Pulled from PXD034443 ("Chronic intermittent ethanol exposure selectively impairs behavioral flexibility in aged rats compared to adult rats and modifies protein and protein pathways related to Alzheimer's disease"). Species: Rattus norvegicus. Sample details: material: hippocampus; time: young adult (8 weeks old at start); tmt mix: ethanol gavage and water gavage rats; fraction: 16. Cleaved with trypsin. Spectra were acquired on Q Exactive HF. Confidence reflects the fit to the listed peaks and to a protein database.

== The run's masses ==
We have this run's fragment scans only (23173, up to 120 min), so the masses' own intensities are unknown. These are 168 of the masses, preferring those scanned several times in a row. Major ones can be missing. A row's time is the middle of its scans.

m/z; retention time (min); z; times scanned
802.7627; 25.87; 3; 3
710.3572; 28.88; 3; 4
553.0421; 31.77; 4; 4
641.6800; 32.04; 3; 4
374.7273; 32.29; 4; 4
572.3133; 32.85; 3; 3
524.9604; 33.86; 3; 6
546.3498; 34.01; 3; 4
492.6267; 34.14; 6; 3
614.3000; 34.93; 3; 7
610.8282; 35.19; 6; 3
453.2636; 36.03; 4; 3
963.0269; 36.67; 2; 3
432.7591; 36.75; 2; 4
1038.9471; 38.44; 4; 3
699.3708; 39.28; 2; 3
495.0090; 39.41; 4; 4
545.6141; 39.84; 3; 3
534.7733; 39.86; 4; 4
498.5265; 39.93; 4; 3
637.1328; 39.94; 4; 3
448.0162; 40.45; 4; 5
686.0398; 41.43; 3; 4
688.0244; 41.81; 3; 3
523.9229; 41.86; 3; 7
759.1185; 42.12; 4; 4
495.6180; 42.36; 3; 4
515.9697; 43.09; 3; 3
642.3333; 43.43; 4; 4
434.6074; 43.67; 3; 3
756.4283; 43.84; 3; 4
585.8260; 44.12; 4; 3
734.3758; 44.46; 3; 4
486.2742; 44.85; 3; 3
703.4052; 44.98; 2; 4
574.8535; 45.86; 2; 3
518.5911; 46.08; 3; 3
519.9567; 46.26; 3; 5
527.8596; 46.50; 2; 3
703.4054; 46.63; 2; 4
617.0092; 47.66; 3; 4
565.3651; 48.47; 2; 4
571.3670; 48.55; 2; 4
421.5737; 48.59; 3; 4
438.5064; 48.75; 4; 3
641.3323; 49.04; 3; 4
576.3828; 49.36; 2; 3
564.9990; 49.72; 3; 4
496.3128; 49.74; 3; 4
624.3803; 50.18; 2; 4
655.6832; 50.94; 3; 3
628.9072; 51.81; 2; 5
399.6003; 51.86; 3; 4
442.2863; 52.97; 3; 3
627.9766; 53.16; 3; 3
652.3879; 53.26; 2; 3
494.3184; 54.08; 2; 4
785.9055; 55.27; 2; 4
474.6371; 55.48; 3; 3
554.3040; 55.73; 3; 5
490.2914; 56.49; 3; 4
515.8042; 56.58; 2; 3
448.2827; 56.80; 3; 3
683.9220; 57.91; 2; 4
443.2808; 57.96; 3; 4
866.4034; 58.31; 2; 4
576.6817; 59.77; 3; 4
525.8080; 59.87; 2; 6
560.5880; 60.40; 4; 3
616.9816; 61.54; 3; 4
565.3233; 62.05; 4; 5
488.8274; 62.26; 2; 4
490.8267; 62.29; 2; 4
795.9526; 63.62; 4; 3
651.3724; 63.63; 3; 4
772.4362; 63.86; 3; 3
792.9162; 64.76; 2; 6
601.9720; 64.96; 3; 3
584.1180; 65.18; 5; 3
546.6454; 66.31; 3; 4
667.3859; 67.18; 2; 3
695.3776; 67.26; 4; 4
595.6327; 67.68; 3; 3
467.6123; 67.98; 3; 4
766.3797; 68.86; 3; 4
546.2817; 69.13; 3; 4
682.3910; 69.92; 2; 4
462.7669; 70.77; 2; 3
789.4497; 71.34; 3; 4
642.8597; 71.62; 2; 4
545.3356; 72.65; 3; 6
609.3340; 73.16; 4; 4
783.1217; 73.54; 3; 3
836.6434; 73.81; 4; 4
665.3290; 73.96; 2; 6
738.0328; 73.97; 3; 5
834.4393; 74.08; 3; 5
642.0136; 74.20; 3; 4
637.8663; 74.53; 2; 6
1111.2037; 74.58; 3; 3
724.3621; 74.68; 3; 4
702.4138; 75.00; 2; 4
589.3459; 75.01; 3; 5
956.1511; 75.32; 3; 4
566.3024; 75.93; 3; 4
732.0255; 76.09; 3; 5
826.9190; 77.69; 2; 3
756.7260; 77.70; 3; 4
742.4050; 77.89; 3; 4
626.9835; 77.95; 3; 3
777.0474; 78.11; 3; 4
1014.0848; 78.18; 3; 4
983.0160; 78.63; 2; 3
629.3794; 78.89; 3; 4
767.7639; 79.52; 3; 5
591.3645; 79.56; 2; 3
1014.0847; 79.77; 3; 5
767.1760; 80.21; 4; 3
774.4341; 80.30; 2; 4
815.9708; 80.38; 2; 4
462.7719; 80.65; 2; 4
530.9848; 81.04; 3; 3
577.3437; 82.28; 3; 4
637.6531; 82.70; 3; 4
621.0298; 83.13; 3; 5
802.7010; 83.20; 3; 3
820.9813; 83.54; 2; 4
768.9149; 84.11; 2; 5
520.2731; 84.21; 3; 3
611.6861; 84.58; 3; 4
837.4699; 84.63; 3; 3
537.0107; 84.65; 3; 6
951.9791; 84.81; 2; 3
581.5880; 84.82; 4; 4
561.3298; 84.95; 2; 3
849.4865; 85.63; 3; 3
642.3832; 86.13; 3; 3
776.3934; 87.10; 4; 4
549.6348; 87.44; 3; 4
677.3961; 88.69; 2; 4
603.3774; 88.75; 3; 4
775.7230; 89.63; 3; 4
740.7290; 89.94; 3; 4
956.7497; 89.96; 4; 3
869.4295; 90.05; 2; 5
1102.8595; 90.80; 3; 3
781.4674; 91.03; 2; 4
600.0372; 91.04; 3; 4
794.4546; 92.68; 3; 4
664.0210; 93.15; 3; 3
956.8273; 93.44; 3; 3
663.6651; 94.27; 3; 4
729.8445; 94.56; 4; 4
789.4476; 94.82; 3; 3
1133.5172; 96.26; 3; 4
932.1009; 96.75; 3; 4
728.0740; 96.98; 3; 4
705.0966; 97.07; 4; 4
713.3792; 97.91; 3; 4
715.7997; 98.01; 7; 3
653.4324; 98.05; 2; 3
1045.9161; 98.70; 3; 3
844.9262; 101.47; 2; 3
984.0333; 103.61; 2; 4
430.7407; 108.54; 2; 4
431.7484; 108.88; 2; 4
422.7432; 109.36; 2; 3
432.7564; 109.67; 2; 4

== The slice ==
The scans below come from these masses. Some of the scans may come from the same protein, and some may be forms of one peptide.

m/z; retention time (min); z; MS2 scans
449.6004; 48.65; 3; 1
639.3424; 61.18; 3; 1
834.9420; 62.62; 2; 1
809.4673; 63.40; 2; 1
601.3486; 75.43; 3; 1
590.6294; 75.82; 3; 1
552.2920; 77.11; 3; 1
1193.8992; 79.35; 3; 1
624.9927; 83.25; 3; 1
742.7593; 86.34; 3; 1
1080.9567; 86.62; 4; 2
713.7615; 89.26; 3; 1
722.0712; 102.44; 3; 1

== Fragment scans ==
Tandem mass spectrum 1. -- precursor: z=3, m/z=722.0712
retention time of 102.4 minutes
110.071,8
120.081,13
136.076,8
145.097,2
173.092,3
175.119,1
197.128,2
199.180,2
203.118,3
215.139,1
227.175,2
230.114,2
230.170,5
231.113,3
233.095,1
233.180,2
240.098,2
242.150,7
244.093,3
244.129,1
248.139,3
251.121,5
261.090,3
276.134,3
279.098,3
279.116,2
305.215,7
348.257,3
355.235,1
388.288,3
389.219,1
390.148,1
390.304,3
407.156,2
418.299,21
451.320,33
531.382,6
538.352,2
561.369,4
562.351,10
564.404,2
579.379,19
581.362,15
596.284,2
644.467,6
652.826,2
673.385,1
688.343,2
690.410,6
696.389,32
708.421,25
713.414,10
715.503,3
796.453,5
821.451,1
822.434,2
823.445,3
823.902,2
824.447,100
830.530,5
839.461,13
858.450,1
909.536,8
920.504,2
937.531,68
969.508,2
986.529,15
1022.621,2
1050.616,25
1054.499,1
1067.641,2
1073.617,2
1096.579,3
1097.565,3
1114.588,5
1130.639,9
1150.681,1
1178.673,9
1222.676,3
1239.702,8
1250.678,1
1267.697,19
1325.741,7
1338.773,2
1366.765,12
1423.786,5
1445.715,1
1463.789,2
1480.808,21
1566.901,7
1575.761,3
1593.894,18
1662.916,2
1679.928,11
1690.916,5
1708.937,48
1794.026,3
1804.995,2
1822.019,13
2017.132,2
Marked peaks: 451.320: y1 +K[TMTpro], 579.379: y2 +Q, 708.421: y3 +E, 839.461: y4 +M, 986.529: y5 +F, 1114.588: y6 +Q, 418.299: b1 +[TMTpro]-L, 581.362: b2 +Y, 696.389: b3 +D, 824.447: b4 +Q, 937.531: b5 +L, 1050.616: b6 +L, 1178.673: b7 +Q, 1325.741: b8 +F, 561.369: y2-H2O, 562.351: y2-NH3, 690.410: y3-H2O, 821.451: y4-H2O, 822.434: y4-NH3, 969.508: y5-NH3, 1096.579: y6-H2O, 1097.565: y6-NH3, 920.504: b5-NH3, 390.304: a1, 796.453: a4, 909.536: a5, 1022.621: a6, 1150.681: a7, 199.180: internal LL-CO, 227.175: internal LL, 233.095: internal ME-CO, 242.150: internal QL, 244.093: internal DQ, 248.139: internal QF-CO, 251.121: internal FM-CO, 261.090: internal ME, 276.134: internal QF, 279.098: internal YD, 279.116: internal FM, 355.235: internal QLL, 389.219: internal LQF, 407.156: internal YDQ, 120.081: imm F, 136.076: imm Y, 305.215: whole tag
Candidate: [TMTpro]-LYDQLLQFMEQK[TMTpro] (firm, 99%)
Source protein: Acyl-CoA dehydrogenase family, member 10 (Acad10, A0ABZ3NNP8)

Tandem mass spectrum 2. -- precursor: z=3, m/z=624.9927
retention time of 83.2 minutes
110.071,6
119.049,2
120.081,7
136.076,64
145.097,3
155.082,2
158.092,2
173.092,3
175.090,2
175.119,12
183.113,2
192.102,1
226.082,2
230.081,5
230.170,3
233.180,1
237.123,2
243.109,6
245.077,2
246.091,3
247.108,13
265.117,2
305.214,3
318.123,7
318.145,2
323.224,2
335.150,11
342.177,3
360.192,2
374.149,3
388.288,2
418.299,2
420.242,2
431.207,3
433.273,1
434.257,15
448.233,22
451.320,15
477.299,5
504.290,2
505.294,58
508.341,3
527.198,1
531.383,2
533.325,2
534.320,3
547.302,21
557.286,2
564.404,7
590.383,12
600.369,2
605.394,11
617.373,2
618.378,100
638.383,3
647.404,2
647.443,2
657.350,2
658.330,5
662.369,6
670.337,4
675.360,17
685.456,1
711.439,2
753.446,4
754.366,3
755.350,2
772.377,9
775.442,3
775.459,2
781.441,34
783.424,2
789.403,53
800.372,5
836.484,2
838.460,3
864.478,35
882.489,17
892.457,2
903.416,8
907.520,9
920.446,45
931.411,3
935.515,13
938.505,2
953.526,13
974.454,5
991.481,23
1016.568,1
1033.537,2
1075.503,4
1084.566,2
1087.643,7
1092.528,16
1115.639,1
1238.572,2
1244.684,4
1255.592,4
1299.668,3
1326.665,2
Marked peaks: 175.119: y1 +R, 335.150: y2 +C[Carbamidomethyl], 448.233: y3 +L, 547.302: y4 +V, 675.360: y5 +Q, 789.403: y6 +N, 920.446: y7 +M, 991.481: y8 +A, 1092.528: y9 +T, 1255.592: y10 +Y, 434.257: b1 +[TMTpro]-E, 505.294: b2 +A, 618.378: b3 +I, 781.441: b4 +Y, 882.489: b5 +T, 953.526: b6 +A, 1084.566: b7 +M, 1326.665: b9 +NQ, 158.092: y1-NH3, 318.123: y2-NH3, 431.207: y3-NH3, 658.330: y5-NH3, 772.377: y6-NH3, 903.416: y7-NH3, 974.454: y8-NH3, 1075.503: y9-NH3, 1238.572: y10-NH3, 600.369: b3-H2O, 864.478: b5-H2O, 935.515: b6-H2O, 477.299: a2, 590.383: a3, 753.446: a4, 145.097: internal TA-CO, 155.082: internal TA-H2O, 173.092: internal TA, 237.123: internal YT-CO, 243.109: internal NQ, 246.091: internal MN, 247.108: internal YT-H2O, 265.117: internal YT, 342.177: internal NQV, 374.149: internal MNQ, 136.076: imm Y, 305.214: whole tag
Candidate: [TMTpro]-EAIYTAMNQVLC[Carbamidomethyl]R (firm, 99%)
Source protein: Acyl-CoA dehydrogenase family, member 10 (Acad10, A0ABZ3NNP8)

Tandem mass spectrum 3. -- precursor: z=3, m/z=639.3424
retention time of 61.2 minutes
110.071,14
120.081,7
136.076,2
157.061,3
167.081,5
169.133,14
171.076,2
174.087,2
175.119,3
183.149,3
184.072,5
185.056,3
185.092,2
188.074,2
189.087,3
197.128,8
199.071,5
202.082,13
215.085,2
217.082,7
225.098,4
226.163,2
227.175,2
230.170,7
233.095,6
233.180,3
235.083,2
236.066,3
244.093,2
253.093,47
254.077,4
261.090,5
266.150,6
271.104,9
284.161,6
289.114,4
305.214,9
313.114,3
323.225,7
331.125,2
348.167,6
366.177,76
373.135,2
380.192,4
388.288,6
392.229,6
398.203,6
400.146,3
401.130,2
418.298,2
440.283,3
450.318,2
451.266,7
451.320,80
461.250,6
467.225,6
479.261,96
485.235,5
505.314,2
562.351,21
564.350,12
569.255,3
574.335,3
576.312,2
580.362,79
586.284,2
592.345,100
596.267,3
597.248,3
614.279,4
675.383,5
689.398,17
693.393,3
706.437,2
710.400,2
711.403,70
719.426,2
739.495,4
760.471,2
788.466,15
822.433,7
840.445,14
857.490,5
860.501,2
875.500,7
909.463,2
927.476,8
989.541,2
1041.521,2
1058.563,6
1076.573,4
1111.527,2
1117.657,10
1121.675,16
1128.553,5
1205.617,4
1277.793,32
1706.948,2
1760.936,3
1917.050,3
Marked peaks: 451.320: y1 +K[TMTpro], 226.163: y1^2+, 580.362: y2 +E, 711.403: y3 +M, 840.445: y4 +E, 927.476: y5 +S, 1041.521: y6 +N, 1128.553: y7 +S, 253.093: b2 +DH, 366.177: b3 +L, 479.261: b4 +L, 592.345: b5 +I, 689.398: b6 +P, 788.466: b7 +V, 875.500: b8 +S, 989.541: b9 +N, 1076.573: b10 +S, 1205.617: b11 +E, 562.351: y2-H2O, 693.393: y3-H2O, 822.433: y4-H2O, 909.463: y5-H2O, 1111.527: y7-NH3, 235.083: b2-H2O, 348.167: b3-H2O, 461.250: b4-H2O, 574.335: b5-H2O, 857.490: b8-H2O, 1058.563: b10-H2O, 225.098: a2, 451.266: a4, 564.350: a5, 760.471: a7, 169.133: internal PV-CO, 174.087: internal SN-CO, 184.072: internal SN-H2O, 189.087: internal SE-CO, 197.128: internal PV, 199.071: internal SE-H2O, 202.082: internal SN, 217.082: internal SE, 227.175: internal LL, 233.095: internal EM-CO, 261.090: internal EM, 266.150: internal PVS-H2O, 271.104: internal SNS-H2O, 284.161: internal PVS, 289.114: internal SNS, 313.114: internal NSE-H2O, 331.125: internal NSE, 398.203: internal PVSN, 485.235: internal PVSNS, 614.279: internal PVSNSE, 110.071: imm H, 305.214: whole tag
Candidate: DHLLIPVSNSEMEK[TMTpro] (firm, 99%)
Source protein: N(G),N(G)-dimethylarginine dimethylaminohydrolase 1 (Ddah1, O08557)

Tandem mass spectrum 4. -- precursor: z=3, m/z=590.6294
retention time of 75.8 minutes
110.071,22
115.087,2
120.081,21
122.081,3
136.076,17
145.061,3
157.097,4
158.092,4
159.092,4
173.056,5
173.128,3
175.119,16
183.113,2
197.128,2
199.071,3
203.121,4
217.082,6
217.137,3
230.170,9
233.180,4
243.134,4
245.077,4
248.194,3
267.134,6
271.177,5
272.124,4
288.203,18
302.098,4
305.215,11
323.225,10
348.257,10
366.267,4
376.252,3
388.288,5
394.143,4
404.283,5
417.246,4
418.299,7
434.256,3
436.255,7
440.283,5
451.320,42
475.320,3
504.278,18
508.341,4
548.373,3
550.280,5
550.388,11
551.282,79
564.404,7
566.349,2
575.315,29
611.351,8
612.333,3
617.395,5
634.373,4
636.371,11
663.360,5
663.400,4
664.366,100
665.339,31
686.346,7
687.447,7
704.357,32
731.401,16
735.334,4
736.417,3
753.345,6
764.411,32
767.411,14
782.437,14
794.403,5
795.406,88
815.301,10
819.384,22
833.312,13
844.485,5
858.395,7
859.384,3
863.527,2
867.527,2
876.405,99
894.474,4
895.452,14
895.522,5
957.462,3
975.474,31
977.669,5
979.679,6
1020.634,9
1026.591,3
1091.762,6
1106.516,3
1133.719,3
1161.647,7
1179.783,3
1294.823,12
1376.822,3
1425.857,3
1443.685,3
Marked peaks: 175.119: y1 +R, 288.203: y2 +L, 417.246: y3 +E, 504.278: y4 +S, 575.315: y5 +A, 704.357: y6 +E, 819.384: y7 +D, 876.405: y8 +G, 975.474: y9 +V, 1106.516: y10 +M, 436.255: b1 +[TMTpro]-M, 551.282: b2 +D, 664.366: b3 +L, 795.406: b4 +M, 894.474: b5 +V, 158.092: y1-NH3, 271.177: y2-NH3, 686.346: y6-H2O, 858.395: y8-H2O, 859.384: y8-NH3, 957.462: y9-H2O, 636.371: a3, 767.411: a4, 145.061: internal GD-CO, 157.097: internal VG, 173.056: internal GD, 199.071: internal SE-H2O, 217.082: internal SE, 243.134: internal EL, 245.077: internal DE, 272.124: internal VGD, 302.098: internal GDE, 305.215: whole tag
Candidate: [TMTpro]-MDLMVGDEASELR (firm, 99%)
Source protein: a variant or close relative of Actin-related protein 2 (Actr2, Q5M7U6)

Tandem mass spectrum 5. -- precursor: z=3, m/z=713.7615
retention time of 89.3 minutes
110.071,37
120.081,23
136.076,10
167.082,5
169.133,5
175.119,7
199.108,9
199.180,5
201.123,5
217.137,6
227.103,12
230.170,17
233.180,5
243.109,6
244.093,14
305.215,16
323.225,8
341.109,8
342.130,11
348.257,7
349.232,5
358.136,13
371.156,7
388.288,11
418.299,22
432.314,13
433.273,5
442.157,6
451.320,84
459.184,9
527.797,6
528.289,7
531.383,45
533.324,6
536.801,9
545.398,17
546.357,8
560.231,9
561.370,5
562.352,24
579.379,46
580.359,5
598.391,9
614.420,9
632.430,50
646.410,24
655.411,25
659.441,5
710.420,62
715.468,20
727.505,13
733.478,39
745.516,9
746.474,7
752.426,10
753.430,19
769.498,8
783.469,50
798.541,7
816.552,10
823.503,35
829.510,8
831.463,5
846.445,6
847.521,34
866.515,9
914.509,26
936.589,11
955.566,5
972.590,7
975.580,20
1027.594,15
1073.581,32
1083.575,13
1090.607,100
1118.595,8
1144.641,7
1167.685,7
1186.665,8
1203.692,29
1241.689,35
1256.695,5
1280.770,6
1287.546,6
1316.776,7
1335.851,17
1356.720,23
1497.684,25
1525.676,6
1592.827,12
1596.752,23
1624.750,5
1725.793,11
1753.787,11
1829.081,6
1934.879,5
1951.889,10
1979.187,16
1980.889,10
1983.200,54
Marked peaks: 451.320: y1 +K[TMTpro], 579.379: y2 +Q, 710.420: y3 +M, 823.503: y4 +L, 936.589: y5 +L, 418.299: b1 +[TMTpro]-L, 531.383: b2 +L, 632.430: b3 +T, 733.478: b4 +T, 847.521: b5 +N, 975.580: b6 +Q, 1090.607: b7 +D, 1203.692: b8 +L, 1316.776: b9 +L, 561.370: y2-H2O, 562.352: y2-NH3, 614.420: b3-H2O, 715.468: b4-H2O, 829.510: b5-H2O, 1073.581: b7-NH3, 1186.665: b8-NH3, 243.109: internal NQ, 244.093: internal QD, 358.136: internal NQD, 459.184: internal TNQD, 305.215: whole tag
Candidate: [TMTpro]-LLTTNQDLLLMQK[TMTpro] (firm, 99%)
Source protein: 1-phosphatidylinositol 4,5-bisphosphate phosphodiesterase delta-4 (Plcd4, Q62711)

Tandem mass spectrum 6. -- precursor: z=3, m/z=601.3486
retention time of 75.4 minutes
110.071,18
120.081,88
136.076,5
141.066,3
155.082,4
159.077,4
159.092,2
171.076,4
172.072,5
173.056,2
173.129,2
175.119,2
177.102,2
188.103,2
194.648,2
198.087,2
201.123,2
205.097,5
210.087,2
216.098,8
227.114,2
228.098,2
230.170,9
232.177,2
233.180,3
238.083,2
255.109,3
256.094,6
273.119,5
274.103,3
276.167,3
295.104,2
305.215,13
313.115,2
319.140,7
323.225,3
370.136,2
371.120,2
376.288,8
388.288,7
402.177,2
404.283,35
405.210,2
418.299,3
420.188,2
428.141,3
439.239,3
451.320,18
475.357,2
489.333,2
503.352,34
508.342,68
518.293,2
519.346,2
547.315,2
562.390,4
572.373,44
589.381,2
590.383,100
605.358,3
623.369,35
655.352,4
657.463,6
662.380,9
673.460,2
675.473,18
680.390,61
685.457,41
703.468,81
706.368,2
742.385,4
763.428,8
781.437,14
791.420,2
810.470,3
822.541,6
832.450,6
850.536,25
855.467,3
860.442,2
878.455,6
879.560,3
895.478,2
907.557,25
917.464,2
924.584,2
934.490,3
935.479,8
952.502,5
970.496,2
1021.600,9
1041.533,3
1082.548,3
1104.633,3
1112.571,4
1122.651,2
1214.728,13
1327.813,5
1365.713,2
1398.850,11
Marked peaks: 451.320: y1 +K[TMTpro], 508.342: y2 +G, 623.369: y3 +D, 680.390: y4 +G, 781.437: y5 +T, 895.478: y6 +N, 952.502: y7 +G, 404.283: b1 +[TMTpro]-V, 503.352: b2 +V, 590.383: b3 +S, 703.468: b4 +I, 850.536: b5 +F, 907.557: b6 +G, 1021.600: b7 +N, 1122.651: b8 +T, 605.358: y3-H2O, 662.380: y4-H2O, 763.428: y5-H2O, 878.455: y6-NH3, 439.239: y6-H2O^2+, 934.490: y7-H2O, 935.479: y7-NH3, 1082.548: y8-NH3, 572.373: b3-H2O, 685.457: b4-H2O, 1104.633: b8-H2O, 376.288: a1, 475.357: a2, 562.390: a3, 675.473: a4, 822.541: a5, 879.560: a6, 141.066: internal TG-H2O, 159.077: internal TG, 172.072: internal GN, 173.056: internal GD, 173.129: internal SI-CO, 177.102: internal FG-CO, 188.103: internal NT-CO, 198.087: internal NT-H2O, 201.123: internal SI, 205.097: internal FG, 216.098: internal NT, 255.109: internal GNT-H2O, 256.094: internal TGD-H2O, 273.119: internal GNT, 274.103: internal TGD, 319.140: internal FGN, 405.210: internal SIFG, 420.188: internal FGNT, 120.081: imm F, 305.215: whole tag
Candidate: [TMTpro]-VVSIFGNTGDGK[TMTpro] (firm, 99%)
Source protein: Zinc finger FYVE domain-containing protein 1 (Zfyve1, D4A3T4)

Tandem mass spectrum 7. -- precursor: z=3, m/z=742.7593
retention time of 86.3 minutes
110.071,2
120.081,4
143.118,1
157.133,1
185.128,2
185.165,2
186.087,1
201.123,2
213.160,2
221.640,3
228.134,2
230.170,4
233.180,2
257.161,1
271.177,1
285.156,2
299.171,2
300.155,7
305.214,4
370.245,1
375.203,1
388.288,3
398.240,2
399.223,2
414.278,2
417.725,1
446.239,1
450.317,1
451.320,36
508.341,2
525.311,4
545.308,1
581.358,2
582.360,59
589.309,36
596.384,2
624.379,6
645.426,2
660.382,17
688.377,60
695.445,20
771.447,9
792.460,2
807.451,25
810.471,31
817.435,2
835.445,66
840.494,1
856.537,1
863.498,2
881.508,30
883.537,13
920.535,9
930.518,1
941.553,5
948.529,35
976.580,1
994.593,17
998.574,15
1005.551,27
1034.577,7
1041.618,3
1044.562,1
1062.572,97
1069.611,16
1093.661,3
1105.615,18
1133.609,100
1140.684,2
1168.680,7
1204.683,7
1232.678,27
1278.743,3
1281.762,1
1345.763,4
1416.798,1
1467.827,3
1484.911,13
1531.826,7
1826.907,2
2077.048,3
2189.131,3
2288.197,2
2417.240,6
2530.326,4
Marked peaks: 451.320: y1 +K[TMTpro], 582.360: y2 +M, 695.445: y3 +I, 810.471: y4 +D, 881.508: y5 +A, 994.593: y6 +L, 1093.661: y7 +V, 1278.743: y10 +GGA, 221.640: b1^2+ +[TMTpro]-H, 589.309: b2 +M[Oxidation], 688.377: b3 +V, 835.445: b4 +F, 948.529: b5 +L, 1005.551: b6 +G, 1062.572: b7 +G, 1133.609: b8 +A, 1232.678: b9 +V, 1345.763: b10 +L, 1416.798: b11 +A, 1531.826: b12 +D, 792.460: y4-H2O, 863.498: y5-H2O, 976.580: y6-H2O, 1204.683: y9-NH3, 525.311: b2-CH4SO, 624.379: b3-CH4SO, 771.447: b4-CH4SO, 817.435: b4-H2O, 930.518: b5-H2O, 941.553: b6-CH4SO, 998.574: b7-CH4SO, 1044.562: b7-H2O, 1069.611: b8-CH4SO, 1168.680: b9-CH4SO, 1281.762: b10-CH4SO, 1467.827: b12-CH4SO, 414.278: a1, 660.382: a3, 807.451: a4, 920.535: a5, 1034.577: a7, 1105.615: a8, 157.133: internal LA-CO, 185.128: internal LA, 185.165: internal VL-CO, 186.087: internal GGA, 213.160: internal VL, 228.134: internal LGG, 285.156: internal GGAV, 299.171: internal LGGA, 300.155: internal LAD, 375.203: internal FLGG, 399.223: internal VLAD, 110.071: imm H, 120.081: imm F, 305.214: whole tag
Candidate: [TMTpro]-HM[Oxidation]VFLGGAVLADIMK[TMTpro] (firm, 99%)
Source protein: Actin-related protein 2 (Actr2, Q5M7U6)

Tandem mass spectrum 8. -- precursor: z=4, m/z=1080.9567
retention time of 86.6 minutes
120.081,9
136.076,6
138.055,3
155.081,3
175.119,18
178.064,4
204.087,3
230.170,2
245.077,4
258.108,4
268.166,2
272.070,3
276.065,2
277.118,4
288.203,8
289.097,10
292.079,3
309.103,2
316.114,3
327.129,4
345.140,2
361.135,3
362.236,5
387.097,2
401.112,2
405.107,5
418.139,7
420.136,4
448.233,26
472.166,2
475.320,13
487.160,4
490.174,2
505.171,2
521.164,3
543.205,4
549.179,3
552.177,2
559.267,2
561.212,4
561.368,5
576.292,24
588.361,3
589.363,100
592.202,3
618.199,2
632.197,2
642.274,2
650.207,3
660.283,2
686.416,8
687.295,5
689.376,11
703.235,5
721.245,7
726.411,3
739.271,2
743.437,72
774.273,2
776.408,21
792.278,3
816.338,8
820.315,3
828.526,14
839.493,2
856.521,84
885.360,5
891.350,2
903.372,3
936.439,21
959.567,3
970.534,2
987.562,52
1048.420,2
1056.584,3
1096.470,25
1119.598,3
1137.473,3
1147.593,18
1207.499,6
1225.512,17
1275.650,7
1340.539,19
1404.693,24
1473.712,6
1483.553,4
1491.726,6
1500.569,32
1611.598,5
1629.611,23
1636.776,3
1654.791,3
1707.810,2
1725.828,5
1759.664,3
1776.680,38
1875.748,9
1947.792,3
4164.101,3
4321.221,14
Marked peaks: 175.119: y1 +R, 288.203: y2 +L, 448.233: y3 +C[Carbamidomethyl], 576.292: y4 +Q, 689.376: y5 +L, 776.408: y6 +S, 936.439: y7 +C[Carbamidomethyl], 1096.470: y8 +C[Carbamidomethyl], 1225.512: y9 +E, 1340.539: y10 +D, 1500.569: y11 +C[Carbamidomethyl], 1629.611: y12 +E, 1776.680: y13 +F, 1875.748: y14 +V, 362.236: b1 +[TMTpro]-G, 475.320: b2 +L, 589.363: b3 +N, 686.416: b4 +P, 743.437: b5 +G, 856.521: b6 +L, 987.562: b7 +M, 1147.593: b8 +C[Carbamidomethyl], 1275.650: b9 +Q, 1404.693: b10 +E, 1491.726: b11 +S, 1654.791: b12 +Y, 1725.828: b13 +A, 559.267: y4-NH3, 1207.499: y9-H2O, 1483.553: y11-NH3, 1611.598: y12-H2O, 1759.664: y13-NH3, 726.411: b5-NH3, 839.493: b6-NH3, 970.534: b7-NH3, 1473.712: b11-H2O, 1636.776: b12-H2O, 1707.810: b13-H2O, 561.368: a3, 828.526: a6, 959.567: a7, 1119.598: a8, 155.081: internal PG, 245.077: internal DE, 258.108: internal QE, 268.166: internal PGL, 276.065: internal C[Carbamidomethyl]D, 277.118: internal FE, 289.097: internal C[Carbamidomethyl]Q, 292.079: internal MC[Carbamidomethyl], 316.114: internal DEA, 327.129: internal QES-H2O, 345.140: internal QES, 361.135: internal SGTD, 387.097: internal EC[Carbamidomethyl]D-H2O, 405.107: internal EC[Carbamidomethyl]D, 418.139: internal C[Carbamidomethyl]QE, 420.136: internal MC[Carbamidomethyl]Q, 505.171: internal C[Carbamidomethyl]QES, 549.179: internal MC[Carbamidomethyl]QE, 552.177: internal FEC[Carbamidomethyl]D, 687.295: internal PGLMC[Carbamidomethyl]Q, 120.081: imm F, 136.076: imm Y
Candidate: [TMTpro]-GLNPGLMC[Carbamidomethyl]QESYAC[Carbamidomethyl]SGTDEAVFEC[Carbamidomethyl]DEC[Carbamidomethyl]C[Carbamidomethyl]SLQC[Carbamidomethyl]LR (firm, 99%)
Source protein: Zinc finger FYVE domain-containing protein 1 (Zfyve1, D4A3T4)

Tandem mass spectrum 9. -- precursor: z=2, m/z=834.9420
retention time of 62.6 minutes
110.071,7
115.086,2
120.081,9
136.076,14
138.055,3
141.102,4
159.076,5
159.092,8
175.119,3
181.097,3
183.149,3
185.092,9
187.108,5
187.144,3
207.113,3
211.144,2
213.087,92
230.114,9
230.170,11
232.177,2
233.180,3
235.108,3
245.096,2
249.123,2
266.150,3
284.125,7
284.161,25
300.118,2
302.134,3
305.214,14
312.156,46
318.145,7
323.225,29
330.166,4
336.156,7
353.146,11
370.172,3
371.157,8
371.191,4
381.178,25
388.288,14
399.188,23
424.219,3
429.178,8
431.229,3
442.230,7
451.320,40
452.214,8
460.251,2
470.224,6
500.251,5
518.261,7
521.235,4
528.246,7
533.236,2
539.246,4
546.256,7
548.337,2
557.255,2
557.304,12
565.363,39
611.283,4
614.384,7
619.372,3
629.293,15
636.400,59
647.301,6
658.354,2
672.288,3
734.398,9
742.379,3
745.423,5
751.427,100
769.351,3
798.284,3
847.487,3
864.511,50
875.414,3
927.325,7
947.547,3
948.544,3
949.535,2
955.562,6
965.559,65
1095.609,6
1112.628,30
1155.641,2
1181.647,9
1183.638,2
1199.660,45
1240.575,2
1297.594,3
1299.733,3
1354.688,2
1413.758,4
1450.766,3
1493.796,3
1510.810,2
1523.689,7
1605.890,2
Marked peaks: 451.320: y1 +K[TMTpro], 565.363: y2 +N, 636.400: y3 +A, 751.427: y4 +D, 864.511: y5 +I, 965.559: y6 +T, 1112.628: y7 +F, 1199.660: y8 +S, 1413.758: y10 +DV, 1510.810: y11 +P, 159.076: b2 +SA, 371.157: b4 +PD, 470.224: b5 +V, 557.255: b6 +S, 548.337: y2-NH3, 619.372: y3-NH3, 734.398: y4-NH3, 847.487: y5-NH3, 947.547: y6-H2O, 1095.609: y7-NH3, 1181.647: y8-H2O, 353.146: b4-H2O, 452.214: b5-H2O, 539.246: b6-H2O, 442.230: a5, 185.092: internal PD-CO, 187.108: internal VS, 207.113: internal SF-CO, 213.087: internal PD, 235.108: internal SF, 249.123: internal FT, 284.125: internal APD, 302.134: internal DVS, 312.156: internal PDV, 318.145: internal SFT-H2O, 330.166: internal TID, 336.156: internal SFT, 399.188: internal PDVS, 546.256: internal PDVSF, 647.301: internal PDVSFT, 120.081: imm F, 305.214: whole tag
Candidate: SAPDVSFTIDANK[TMTpro] (firm, 99%)
Source protein: Dystrobrevin (Dtna, A0A8I5ZQM2)

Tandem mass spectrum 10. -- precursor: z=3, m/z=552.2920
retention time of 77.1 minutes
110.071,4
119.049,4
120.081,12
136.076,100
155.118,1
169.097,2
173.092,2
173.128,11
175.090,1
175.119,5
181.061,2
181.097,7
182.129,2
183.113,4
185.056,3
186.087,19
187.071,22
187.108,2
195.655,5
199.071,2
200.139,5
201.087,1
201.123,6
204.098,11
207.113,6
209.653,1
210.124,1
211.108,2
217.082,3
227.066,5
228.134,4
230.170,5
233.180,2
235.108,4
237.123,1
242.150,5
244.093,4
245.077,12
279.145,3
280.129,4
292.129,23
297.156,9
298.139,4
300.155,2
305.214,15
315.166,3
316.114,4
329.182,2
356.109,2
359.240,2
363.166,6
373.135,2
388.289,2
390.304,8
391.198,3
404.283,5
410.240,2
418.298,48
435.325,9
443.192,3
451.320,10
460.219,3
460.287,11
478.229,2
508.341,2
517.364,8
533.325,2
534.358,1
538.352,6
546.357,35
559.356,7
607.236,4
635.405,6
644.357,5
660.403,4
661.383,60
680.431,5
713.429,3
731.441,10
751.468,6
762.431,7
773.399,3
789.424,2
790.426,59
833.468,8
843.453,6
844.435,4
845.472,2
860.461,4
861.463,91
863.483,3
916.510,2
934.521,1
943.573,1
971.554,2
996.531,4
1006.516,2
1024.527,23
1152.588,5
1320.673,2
Marked peaks: 204.098: y2 +QG, 418.298: b1 +[TMTpro]-L, 546.357: b2 +Q, 661.383: b3 +D, 790.426: b4 +E, 861.463: b5 +A, 1024.527: b6 +Y, 1152.588: b7 +Q, 186.087: y2-H2O, 187.071: y2-NH3, 300.155: y3-NH3, 644.357: b3-NH3, 773.399: b4-NH3, 843.453: b5-H2O, 844.435: b5-NH3, 1006.516: b6-H2O, 1320.673: b9-H2O, 390.304: a1, 762.431: a4, 833.468: a5, 996.531: a6, 169.097: internal VS-H2O, 173.092: internal EA-CO, 173.128: internal SL-CO, 183.113: internal SL-H2O, 187.108: internal VS, 200.139: internal QV-CO, 201.087: internal EA, 201.123: internal SL, 207.113: internal AY-CO, 217.082: internal DE-CO, 227.066: internal DE-H2O, 228.134: internal QV, 235.108: internal AY, 242.150: internal LQ, 244.093: internal QD, 245.077: internal DE, 292.129: internal YQ, 297.156: internal QVS-H2O, 315.166: internal QVS, 316.114: internal DEA, 329.182: internal SLQ, 363.166: internal AYQ, 373.135: internal QDE, 391.198: internal YQV, 478.229: internal YQVS, 136.076: imm Y, 305.214: whole tag
Candidate: [TMTpro]-LQDEAYQVSLQG (firm, 99%)
Source protein: Dystrobrevin (Dtna, A0A8I5ZQM2)

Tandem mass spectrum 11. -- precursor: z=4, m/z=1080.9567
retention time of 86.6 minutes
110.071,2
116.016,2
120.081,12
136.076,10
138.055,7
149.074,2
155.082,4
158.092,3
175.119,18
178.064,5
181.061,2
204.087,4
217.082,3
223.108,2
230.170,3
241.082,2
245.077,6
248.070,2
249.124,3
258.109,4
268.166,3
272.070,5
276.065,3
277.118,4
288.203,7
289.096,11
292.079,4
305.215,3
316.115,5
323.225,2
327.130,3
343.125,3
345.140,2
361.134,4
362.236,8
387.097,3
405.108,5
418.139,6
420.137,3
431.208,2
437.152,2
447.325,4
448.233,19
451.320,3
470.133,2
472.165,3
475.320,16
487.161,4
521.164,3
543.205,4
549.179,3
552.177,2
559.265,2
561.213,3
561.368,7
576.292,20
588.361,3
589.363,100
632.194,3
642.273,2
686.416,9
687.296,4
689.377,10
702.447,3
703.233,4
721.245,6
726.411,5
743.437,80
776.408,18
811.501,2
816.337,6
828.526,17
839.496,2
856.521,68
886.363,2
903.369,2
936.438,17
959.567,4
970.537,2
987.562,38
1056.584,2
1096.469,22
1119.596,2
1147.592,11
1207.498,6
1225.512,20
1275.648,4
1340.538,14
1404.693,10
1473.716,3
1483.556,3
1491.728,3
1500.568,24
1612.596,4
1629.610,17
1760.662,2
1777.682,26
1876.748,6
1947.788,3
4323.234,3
Same precursor as scan 8 and at about the same time. The peaks in common include that scan's y5, y6, y7, y8, y9, y10, y11 and y12.
Marked peaks: 175.119: y1 +R, 288.203: y2 +L, 448.233: y3 +C[Carbamidomethyl], 576.292: y4 +Q, 689.377: y5 +L, 776.408: y6 +S, 936.438: y7 +C[Carbamidomethyl], 1096.469: y8 +C[Carbamidomethyl], 1225.512: y9 +E, 1340.538: y10 +D, 1500.568: y11 +C[Carbamidomethyl], 1629.610: y12 +E, 362.236: b1 +[TMTpro]-G, 475.320: b2 +L, 589.363: b3 +N, 686.416: b4 +P, 743.437: b5 +G, 856.521: b6 +L, 987.562: b7 +M, 1147.592: b8 +C[Carbamidomethyl], 1275.648: b9 +Q, 1404.693: b10 +E, 1491.728: b11 +S, 158.092: y1-NH3, 431.208: y3-NH3, 559.265: y4-NH3, 1207.498: y9-H2O, 1483.556: y11-NH3, 1612.596: y12-NH3, 726.411: b5-NH3, 839.496: b6-NH3, 970.537: b7-NH3, 1473.716: b11-H2O, 447.325: a2, 561.368: a3, 828.526: a6, 959.567: a7, 1119.596: a8, 155.082: internal PG, 217.082: internal ES, 245.077: internal DE, 248.070: internal C[Carbamidomethyl]S, 249.124: internal FE-CO, 258.109: internal QE, 268.166: internal PGL, 276.065: internal C[Carbamidomethyl]D, 277.118: internal FE, 289.096: internal C[Carbamidomethyl]Q, 292.079: internal MC[Carbamidomethyl], 316.115: internal DEA, 327.130: internal QES-H2O, 345.140: internal QES, 361.134: internal SGTD, 387.097: internal EC[Carbamidomethyl]D-H2O, 405.108: internal EC[Carbamidomethyl]D, 418.139: internal C[Carbamidomethyl]QE, 420.137: internal MC[Carbamidomethyl]Q, 437.152: internal FEC[Carbamidomethyl], 549.179: internal MC[Carbamidomethyl]QE, 552.177: internal FEC[Carbamidomethyl]D, 687.296: internal PGLMC[Carbamidomethyl]Q, 120.081: imm F, 136.076: imm Y, 305.215: whole tag
Candidate: [TMTpro]-GLNPGLMC[Carbamidomethyl]QESYAC[Carbamidomethyl]SGTDEAVFEC[Carbamidomethyl]DEC[Carbamidomethyl]C[Carbamidomethyl]SLQC[Carbamidomethyl]LR (firm, 99%)
Source protein: Zinc finger FYVE domain-containing protein 1 (Zfyve1, D4A3T4)

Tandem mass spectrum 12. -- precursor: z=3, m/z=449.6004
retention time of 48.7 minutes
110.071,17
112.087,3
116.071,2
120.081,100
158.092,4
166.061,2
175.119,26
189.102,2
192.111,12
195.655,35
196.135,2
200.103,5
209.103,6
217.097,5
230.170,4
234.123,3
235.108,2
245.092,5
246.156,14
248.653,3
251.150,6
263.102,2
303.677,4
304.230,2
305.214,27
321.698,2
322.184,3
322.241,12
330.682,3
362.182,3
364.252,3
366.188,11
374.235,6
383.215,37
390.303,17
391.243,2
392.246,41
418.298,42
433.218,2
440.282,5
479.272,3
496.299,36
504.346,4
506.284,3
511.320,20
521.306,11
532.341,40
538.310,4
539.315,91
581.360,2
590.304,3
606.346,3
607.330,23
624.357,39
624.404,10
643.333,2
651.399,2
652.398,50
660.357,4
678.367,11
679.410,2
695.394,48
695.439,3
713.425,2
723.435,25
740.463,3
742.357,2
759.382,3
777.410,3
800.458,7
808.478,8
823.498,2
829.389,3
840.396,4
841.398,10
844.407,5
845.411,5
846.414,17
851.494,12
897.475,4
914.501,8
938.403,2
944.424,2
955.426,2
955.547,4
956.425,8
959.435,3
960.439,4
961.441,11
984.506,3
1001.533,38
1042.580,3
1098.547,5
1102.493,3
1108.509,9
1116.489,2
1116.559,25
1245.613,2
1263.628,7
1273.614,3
Marked peaks: 175.119: y1 +R, 246.156: y2 +A, 383.215: y3 +H, 192.111: y3^2+, 496.299: y4 +I, 248.653: y4^2+, 624.357: y5 +Q, 695.394: y6 +A, 808.478: y7 +L, 955.547: y8 +F, 392.246: b1 +[TMTpro]-S, 539.315: b2 +F, 652.398: b3 +L, 723.435: b4 +A, 851.494: b5 +Q, 158.092: y1-NH3, 366.188: y3-NH3, 479.272: y4-NH3, 607.330: y5-NH3, 678.367: y6-NH3, 521.306: b2-H2O, 364.252: a1, 511.320: a2, 624.404: a3, 695.439: a4, 823.498: a5, 200.103: internal AQ, 209.103: internal HA, 251.150: internal IH, 110.071: imm H, 112.087: imm R-NH3, 120.081: imm F, 305.214: whole tag
Candidate: [TMTpro]-SFLAQIHAR (firm, 99%)
Source protein: Dystrobrevin (Dtna, A0A8I5ZQM2)

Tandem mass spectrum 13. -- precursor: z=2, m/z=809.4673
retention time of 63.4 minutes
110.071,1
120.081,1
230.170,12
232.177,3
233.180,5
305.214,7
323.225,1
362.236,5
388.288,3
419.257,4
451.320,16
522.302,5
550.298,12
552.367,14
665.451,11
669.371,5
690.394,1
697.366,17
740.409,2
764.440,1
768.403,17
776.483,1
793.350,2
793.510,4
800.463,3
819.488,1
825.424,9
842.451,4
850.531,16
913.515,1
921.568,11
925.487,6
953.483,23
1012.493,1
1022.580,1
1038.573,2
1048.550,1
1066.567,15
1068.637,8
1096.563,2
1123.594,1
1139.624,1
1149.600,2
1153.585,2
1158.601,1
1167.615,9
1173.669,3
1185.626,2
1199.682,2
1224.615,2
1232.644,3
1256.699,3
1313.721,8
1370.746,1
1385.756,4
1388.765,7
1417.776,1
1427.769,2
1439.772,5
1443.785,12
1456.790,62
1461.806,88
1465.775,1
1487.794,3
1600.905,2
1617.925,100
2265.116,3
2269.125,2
Marked peaks: 451.320: y1 +K[TMTpro], 552.367: y2 +T, 665.451: y3 +L, 793.510: y4 +Q, 850.531: y5 +G, 921.568: y6 +A, 1068.637: y7 +F, 1199.682: y8 +M, 1256.699: y9 +G, 362.236: b1 +[TMTpro]-G, 419.257: b2 +G, 550.298: b3 +M, 697.366: b4 +F, 768.403: b5 +A, 825.424: b6 +G, 953.483: b7 +Q, 1066.567: b8 +L, 1167.615: b9 +T, 776.483: y4-NH3, 1048.550: b8-H2O, 1149.600: b9-H2O, 522.302: a3, 669.371: a4, 740.409: a5, 925.487: a7, 1038.573: a8, 1139.624: a9, 800.463: precursor-H2O^2+, 1617.925: precursor, 120.081: imm F, 305.214: whole tag
Candidate: [TMTpro]-GGMFAGQLTK[TMTpro] (firm, 99%)
Source protein: Lysophosphatidic acid phosphatase type 6 (Acp6, F6Q1U6)

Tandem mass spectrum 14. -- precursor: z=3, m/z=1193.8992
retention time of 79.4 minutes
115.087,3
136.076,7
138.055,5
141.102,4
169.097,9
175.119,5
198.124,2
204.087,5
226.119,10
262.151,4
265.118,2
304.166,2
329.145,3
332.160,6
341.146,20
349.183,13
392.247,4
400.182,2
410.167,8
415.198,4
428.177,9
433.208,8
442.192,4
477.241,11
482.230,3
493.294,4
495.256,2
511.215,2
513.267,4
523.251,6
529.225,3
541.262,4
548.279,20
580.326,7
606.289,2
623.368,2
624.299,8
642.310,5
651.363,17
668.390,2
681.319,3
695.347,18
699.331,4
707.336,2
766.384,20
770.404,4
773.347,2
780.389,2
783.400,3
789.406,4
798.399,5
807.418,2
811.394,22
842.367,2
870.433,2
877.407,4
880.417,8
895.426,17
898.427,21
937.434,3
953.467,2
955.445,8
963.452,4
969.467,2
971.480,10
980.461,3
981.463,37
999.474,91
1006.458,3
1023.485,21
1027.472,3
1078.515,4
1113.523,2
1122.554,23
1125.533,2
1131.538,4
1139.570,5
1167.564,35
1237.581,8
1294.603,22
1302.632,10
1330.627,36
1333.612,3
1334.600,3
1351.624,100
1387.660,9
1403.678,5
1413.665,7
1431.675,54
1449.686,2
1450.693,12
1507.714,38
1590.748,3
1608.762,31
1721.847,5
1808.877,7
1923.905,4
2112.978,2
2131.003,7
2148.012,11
Marked peaks: 175.119: y1 +R, 262.151: y2 +S, 349.183: y3 +S, 477.241: y4 +Q, 548.279: y5 +A, 695.347: y6 +F, 766.384: y7 +A, 895.426: y8 +E, 1023.485: y9 +Q, 1122.554: y10 +V, 1237.581: y11 +D, 1294.603: y12 +G, 1351.624: y13 +G, 1450.693: y14 +V, 1507.714: y15 +G, 1608.762: y16 +T, 1721.847: y17 +L, 1808.877: y18 +S, 1923.905: y19 +D, 1125.533: y22^2+ +TPQ, 392.247: b1 +[TMTpro]-S, 493.294: b2 +T, 580.326: b3 +S, 651.363: b4 +A, 811.394: b5 +C[Carbamidomethyl], 898.427: b6 +S, 999.474: b7 +T, 1167.564: b9 +PA, 1330.627: b10 +Y, 1431.675: b11 +T, 332.160: y3-NH3, 1006.458: y9-NH3, 1333.612: y13-H2O, 1334.600: y13-NH3, 1590.748: y16-H2O, 2131.003: y21-H2O, 880.417: b6-H2O, 981.463: b7-H2O, 1078.515: b8-H2O, 1413.665: b11-H2O, 2112.978: b18-NH3, 623.368: a4, 783.400: a5, 870.433: a6, 971.480: a7, 1139.570: a9, 1302.632: a10, 1403.678: a11, 141.102: internal PA-CO, 169.097: internal PA, 198.124: internal PQ-CO, 226.119: internal PQ, 265.118: internal YT, 329.145: internal QEA, 341.146: internal PQD, 400.182: internal GDVQ, 428.177: internal PQDS, 433.208: internal TPAY, 442.192: internal TPQD, 541.262: internal PQDSL, 642.310: internal PQDSLT, 136.076: imm Y
Candidate: [TMTpro]-STSAC[Carbamidomethyl]STPAYTPQDSLTGVGGDVQEAFAQSSR (firm, 99%)
Source protein: Dystrobrevin (Dtna, A0A8I5ZQM2)

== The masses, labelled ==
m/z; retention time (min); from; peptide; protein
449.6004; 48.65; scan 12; [TMTpro]-SFLAQIHAR; Dtna
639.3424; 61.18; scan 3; DHLLIPVSNSEMEK[TMTpro]; Ddah1
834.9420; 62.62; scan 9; SAPDVSFTIDANK[TMTpro]; Dtna
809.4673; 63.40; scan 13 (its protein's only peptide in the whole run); [TMTpro]-GGMFAGQLTK[TMTpro]; Acp6 (rests on one peptide)
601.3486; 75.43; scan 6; [TMTpro]-VVSIFGNTGDGK[TMTpro]; Zfyve1
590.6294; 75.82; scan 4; [TMTpro]-MDLMVGDEASELR; a variant or close relative of Actr2
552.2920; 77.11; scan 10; [TMTpro]-LQDEAYQVSLQG; Dtna
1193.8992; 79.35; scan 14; [TMTpro]-STSAC[Carbamidomethyl]STPAYTPQDSLTGVGGDVQEAFAQSSR; Dtna
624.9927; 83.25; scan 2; [TMTpro]-EAIYTAMNQVLC[Carbamidomethyl]R; Acad10
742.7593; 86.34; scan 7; [TMTpro]-HM[Oxidation]VFLGGAVLADIMK[TMTpro]; Actr2
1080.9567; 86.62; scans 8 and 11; [TMTpro]-GLNPGLMC[Carbamidomethyl]QESYAC[Carbamidomethyl]SGTDEAVFEC[Carbamidomethyl]DEC[Carbamidomethyl]C[Carbamidomethyl]SLQC[Carbamidomethyl]LR; Zfyve1
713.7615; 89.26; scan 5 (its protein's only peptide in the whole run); [TMTpro]-LLTTNQDLLLMQK[TMTpro]; Plcd4 (rests on one peptide)
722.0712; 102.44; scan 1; [TMTpro]-LYDQLLQFMEQK[TMTpro]; Acad10

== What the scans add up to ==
- Scans 1 and 2: 2 peptides of Acyl-CoA dehydrogenase family, member 10 (Acad10, A0ABZ3NNP8). These scans cover residues 385-397 and 666-677 of its 1100 residues.
- Scans 4 and 7: 2 peptides of Actin-related protein 2 (Actr2, Q5M7U6) or of its close relatives.
- Scans 6, 8 and 11: 2 peptides of Zinc finger FYVE domain-containing protein 1 (Zfyve1, D4A3T4). These scans cover residues 11-44 and 182-193 of its 777 residues.
- Scans 9, 10, 12 and 14: 4 peptides of Dystrobrevin (Dtna, A0A8I5ZQM2). These scans cover residues 455-467, 583-614, 672-680 and 735-746 of its 746 residues.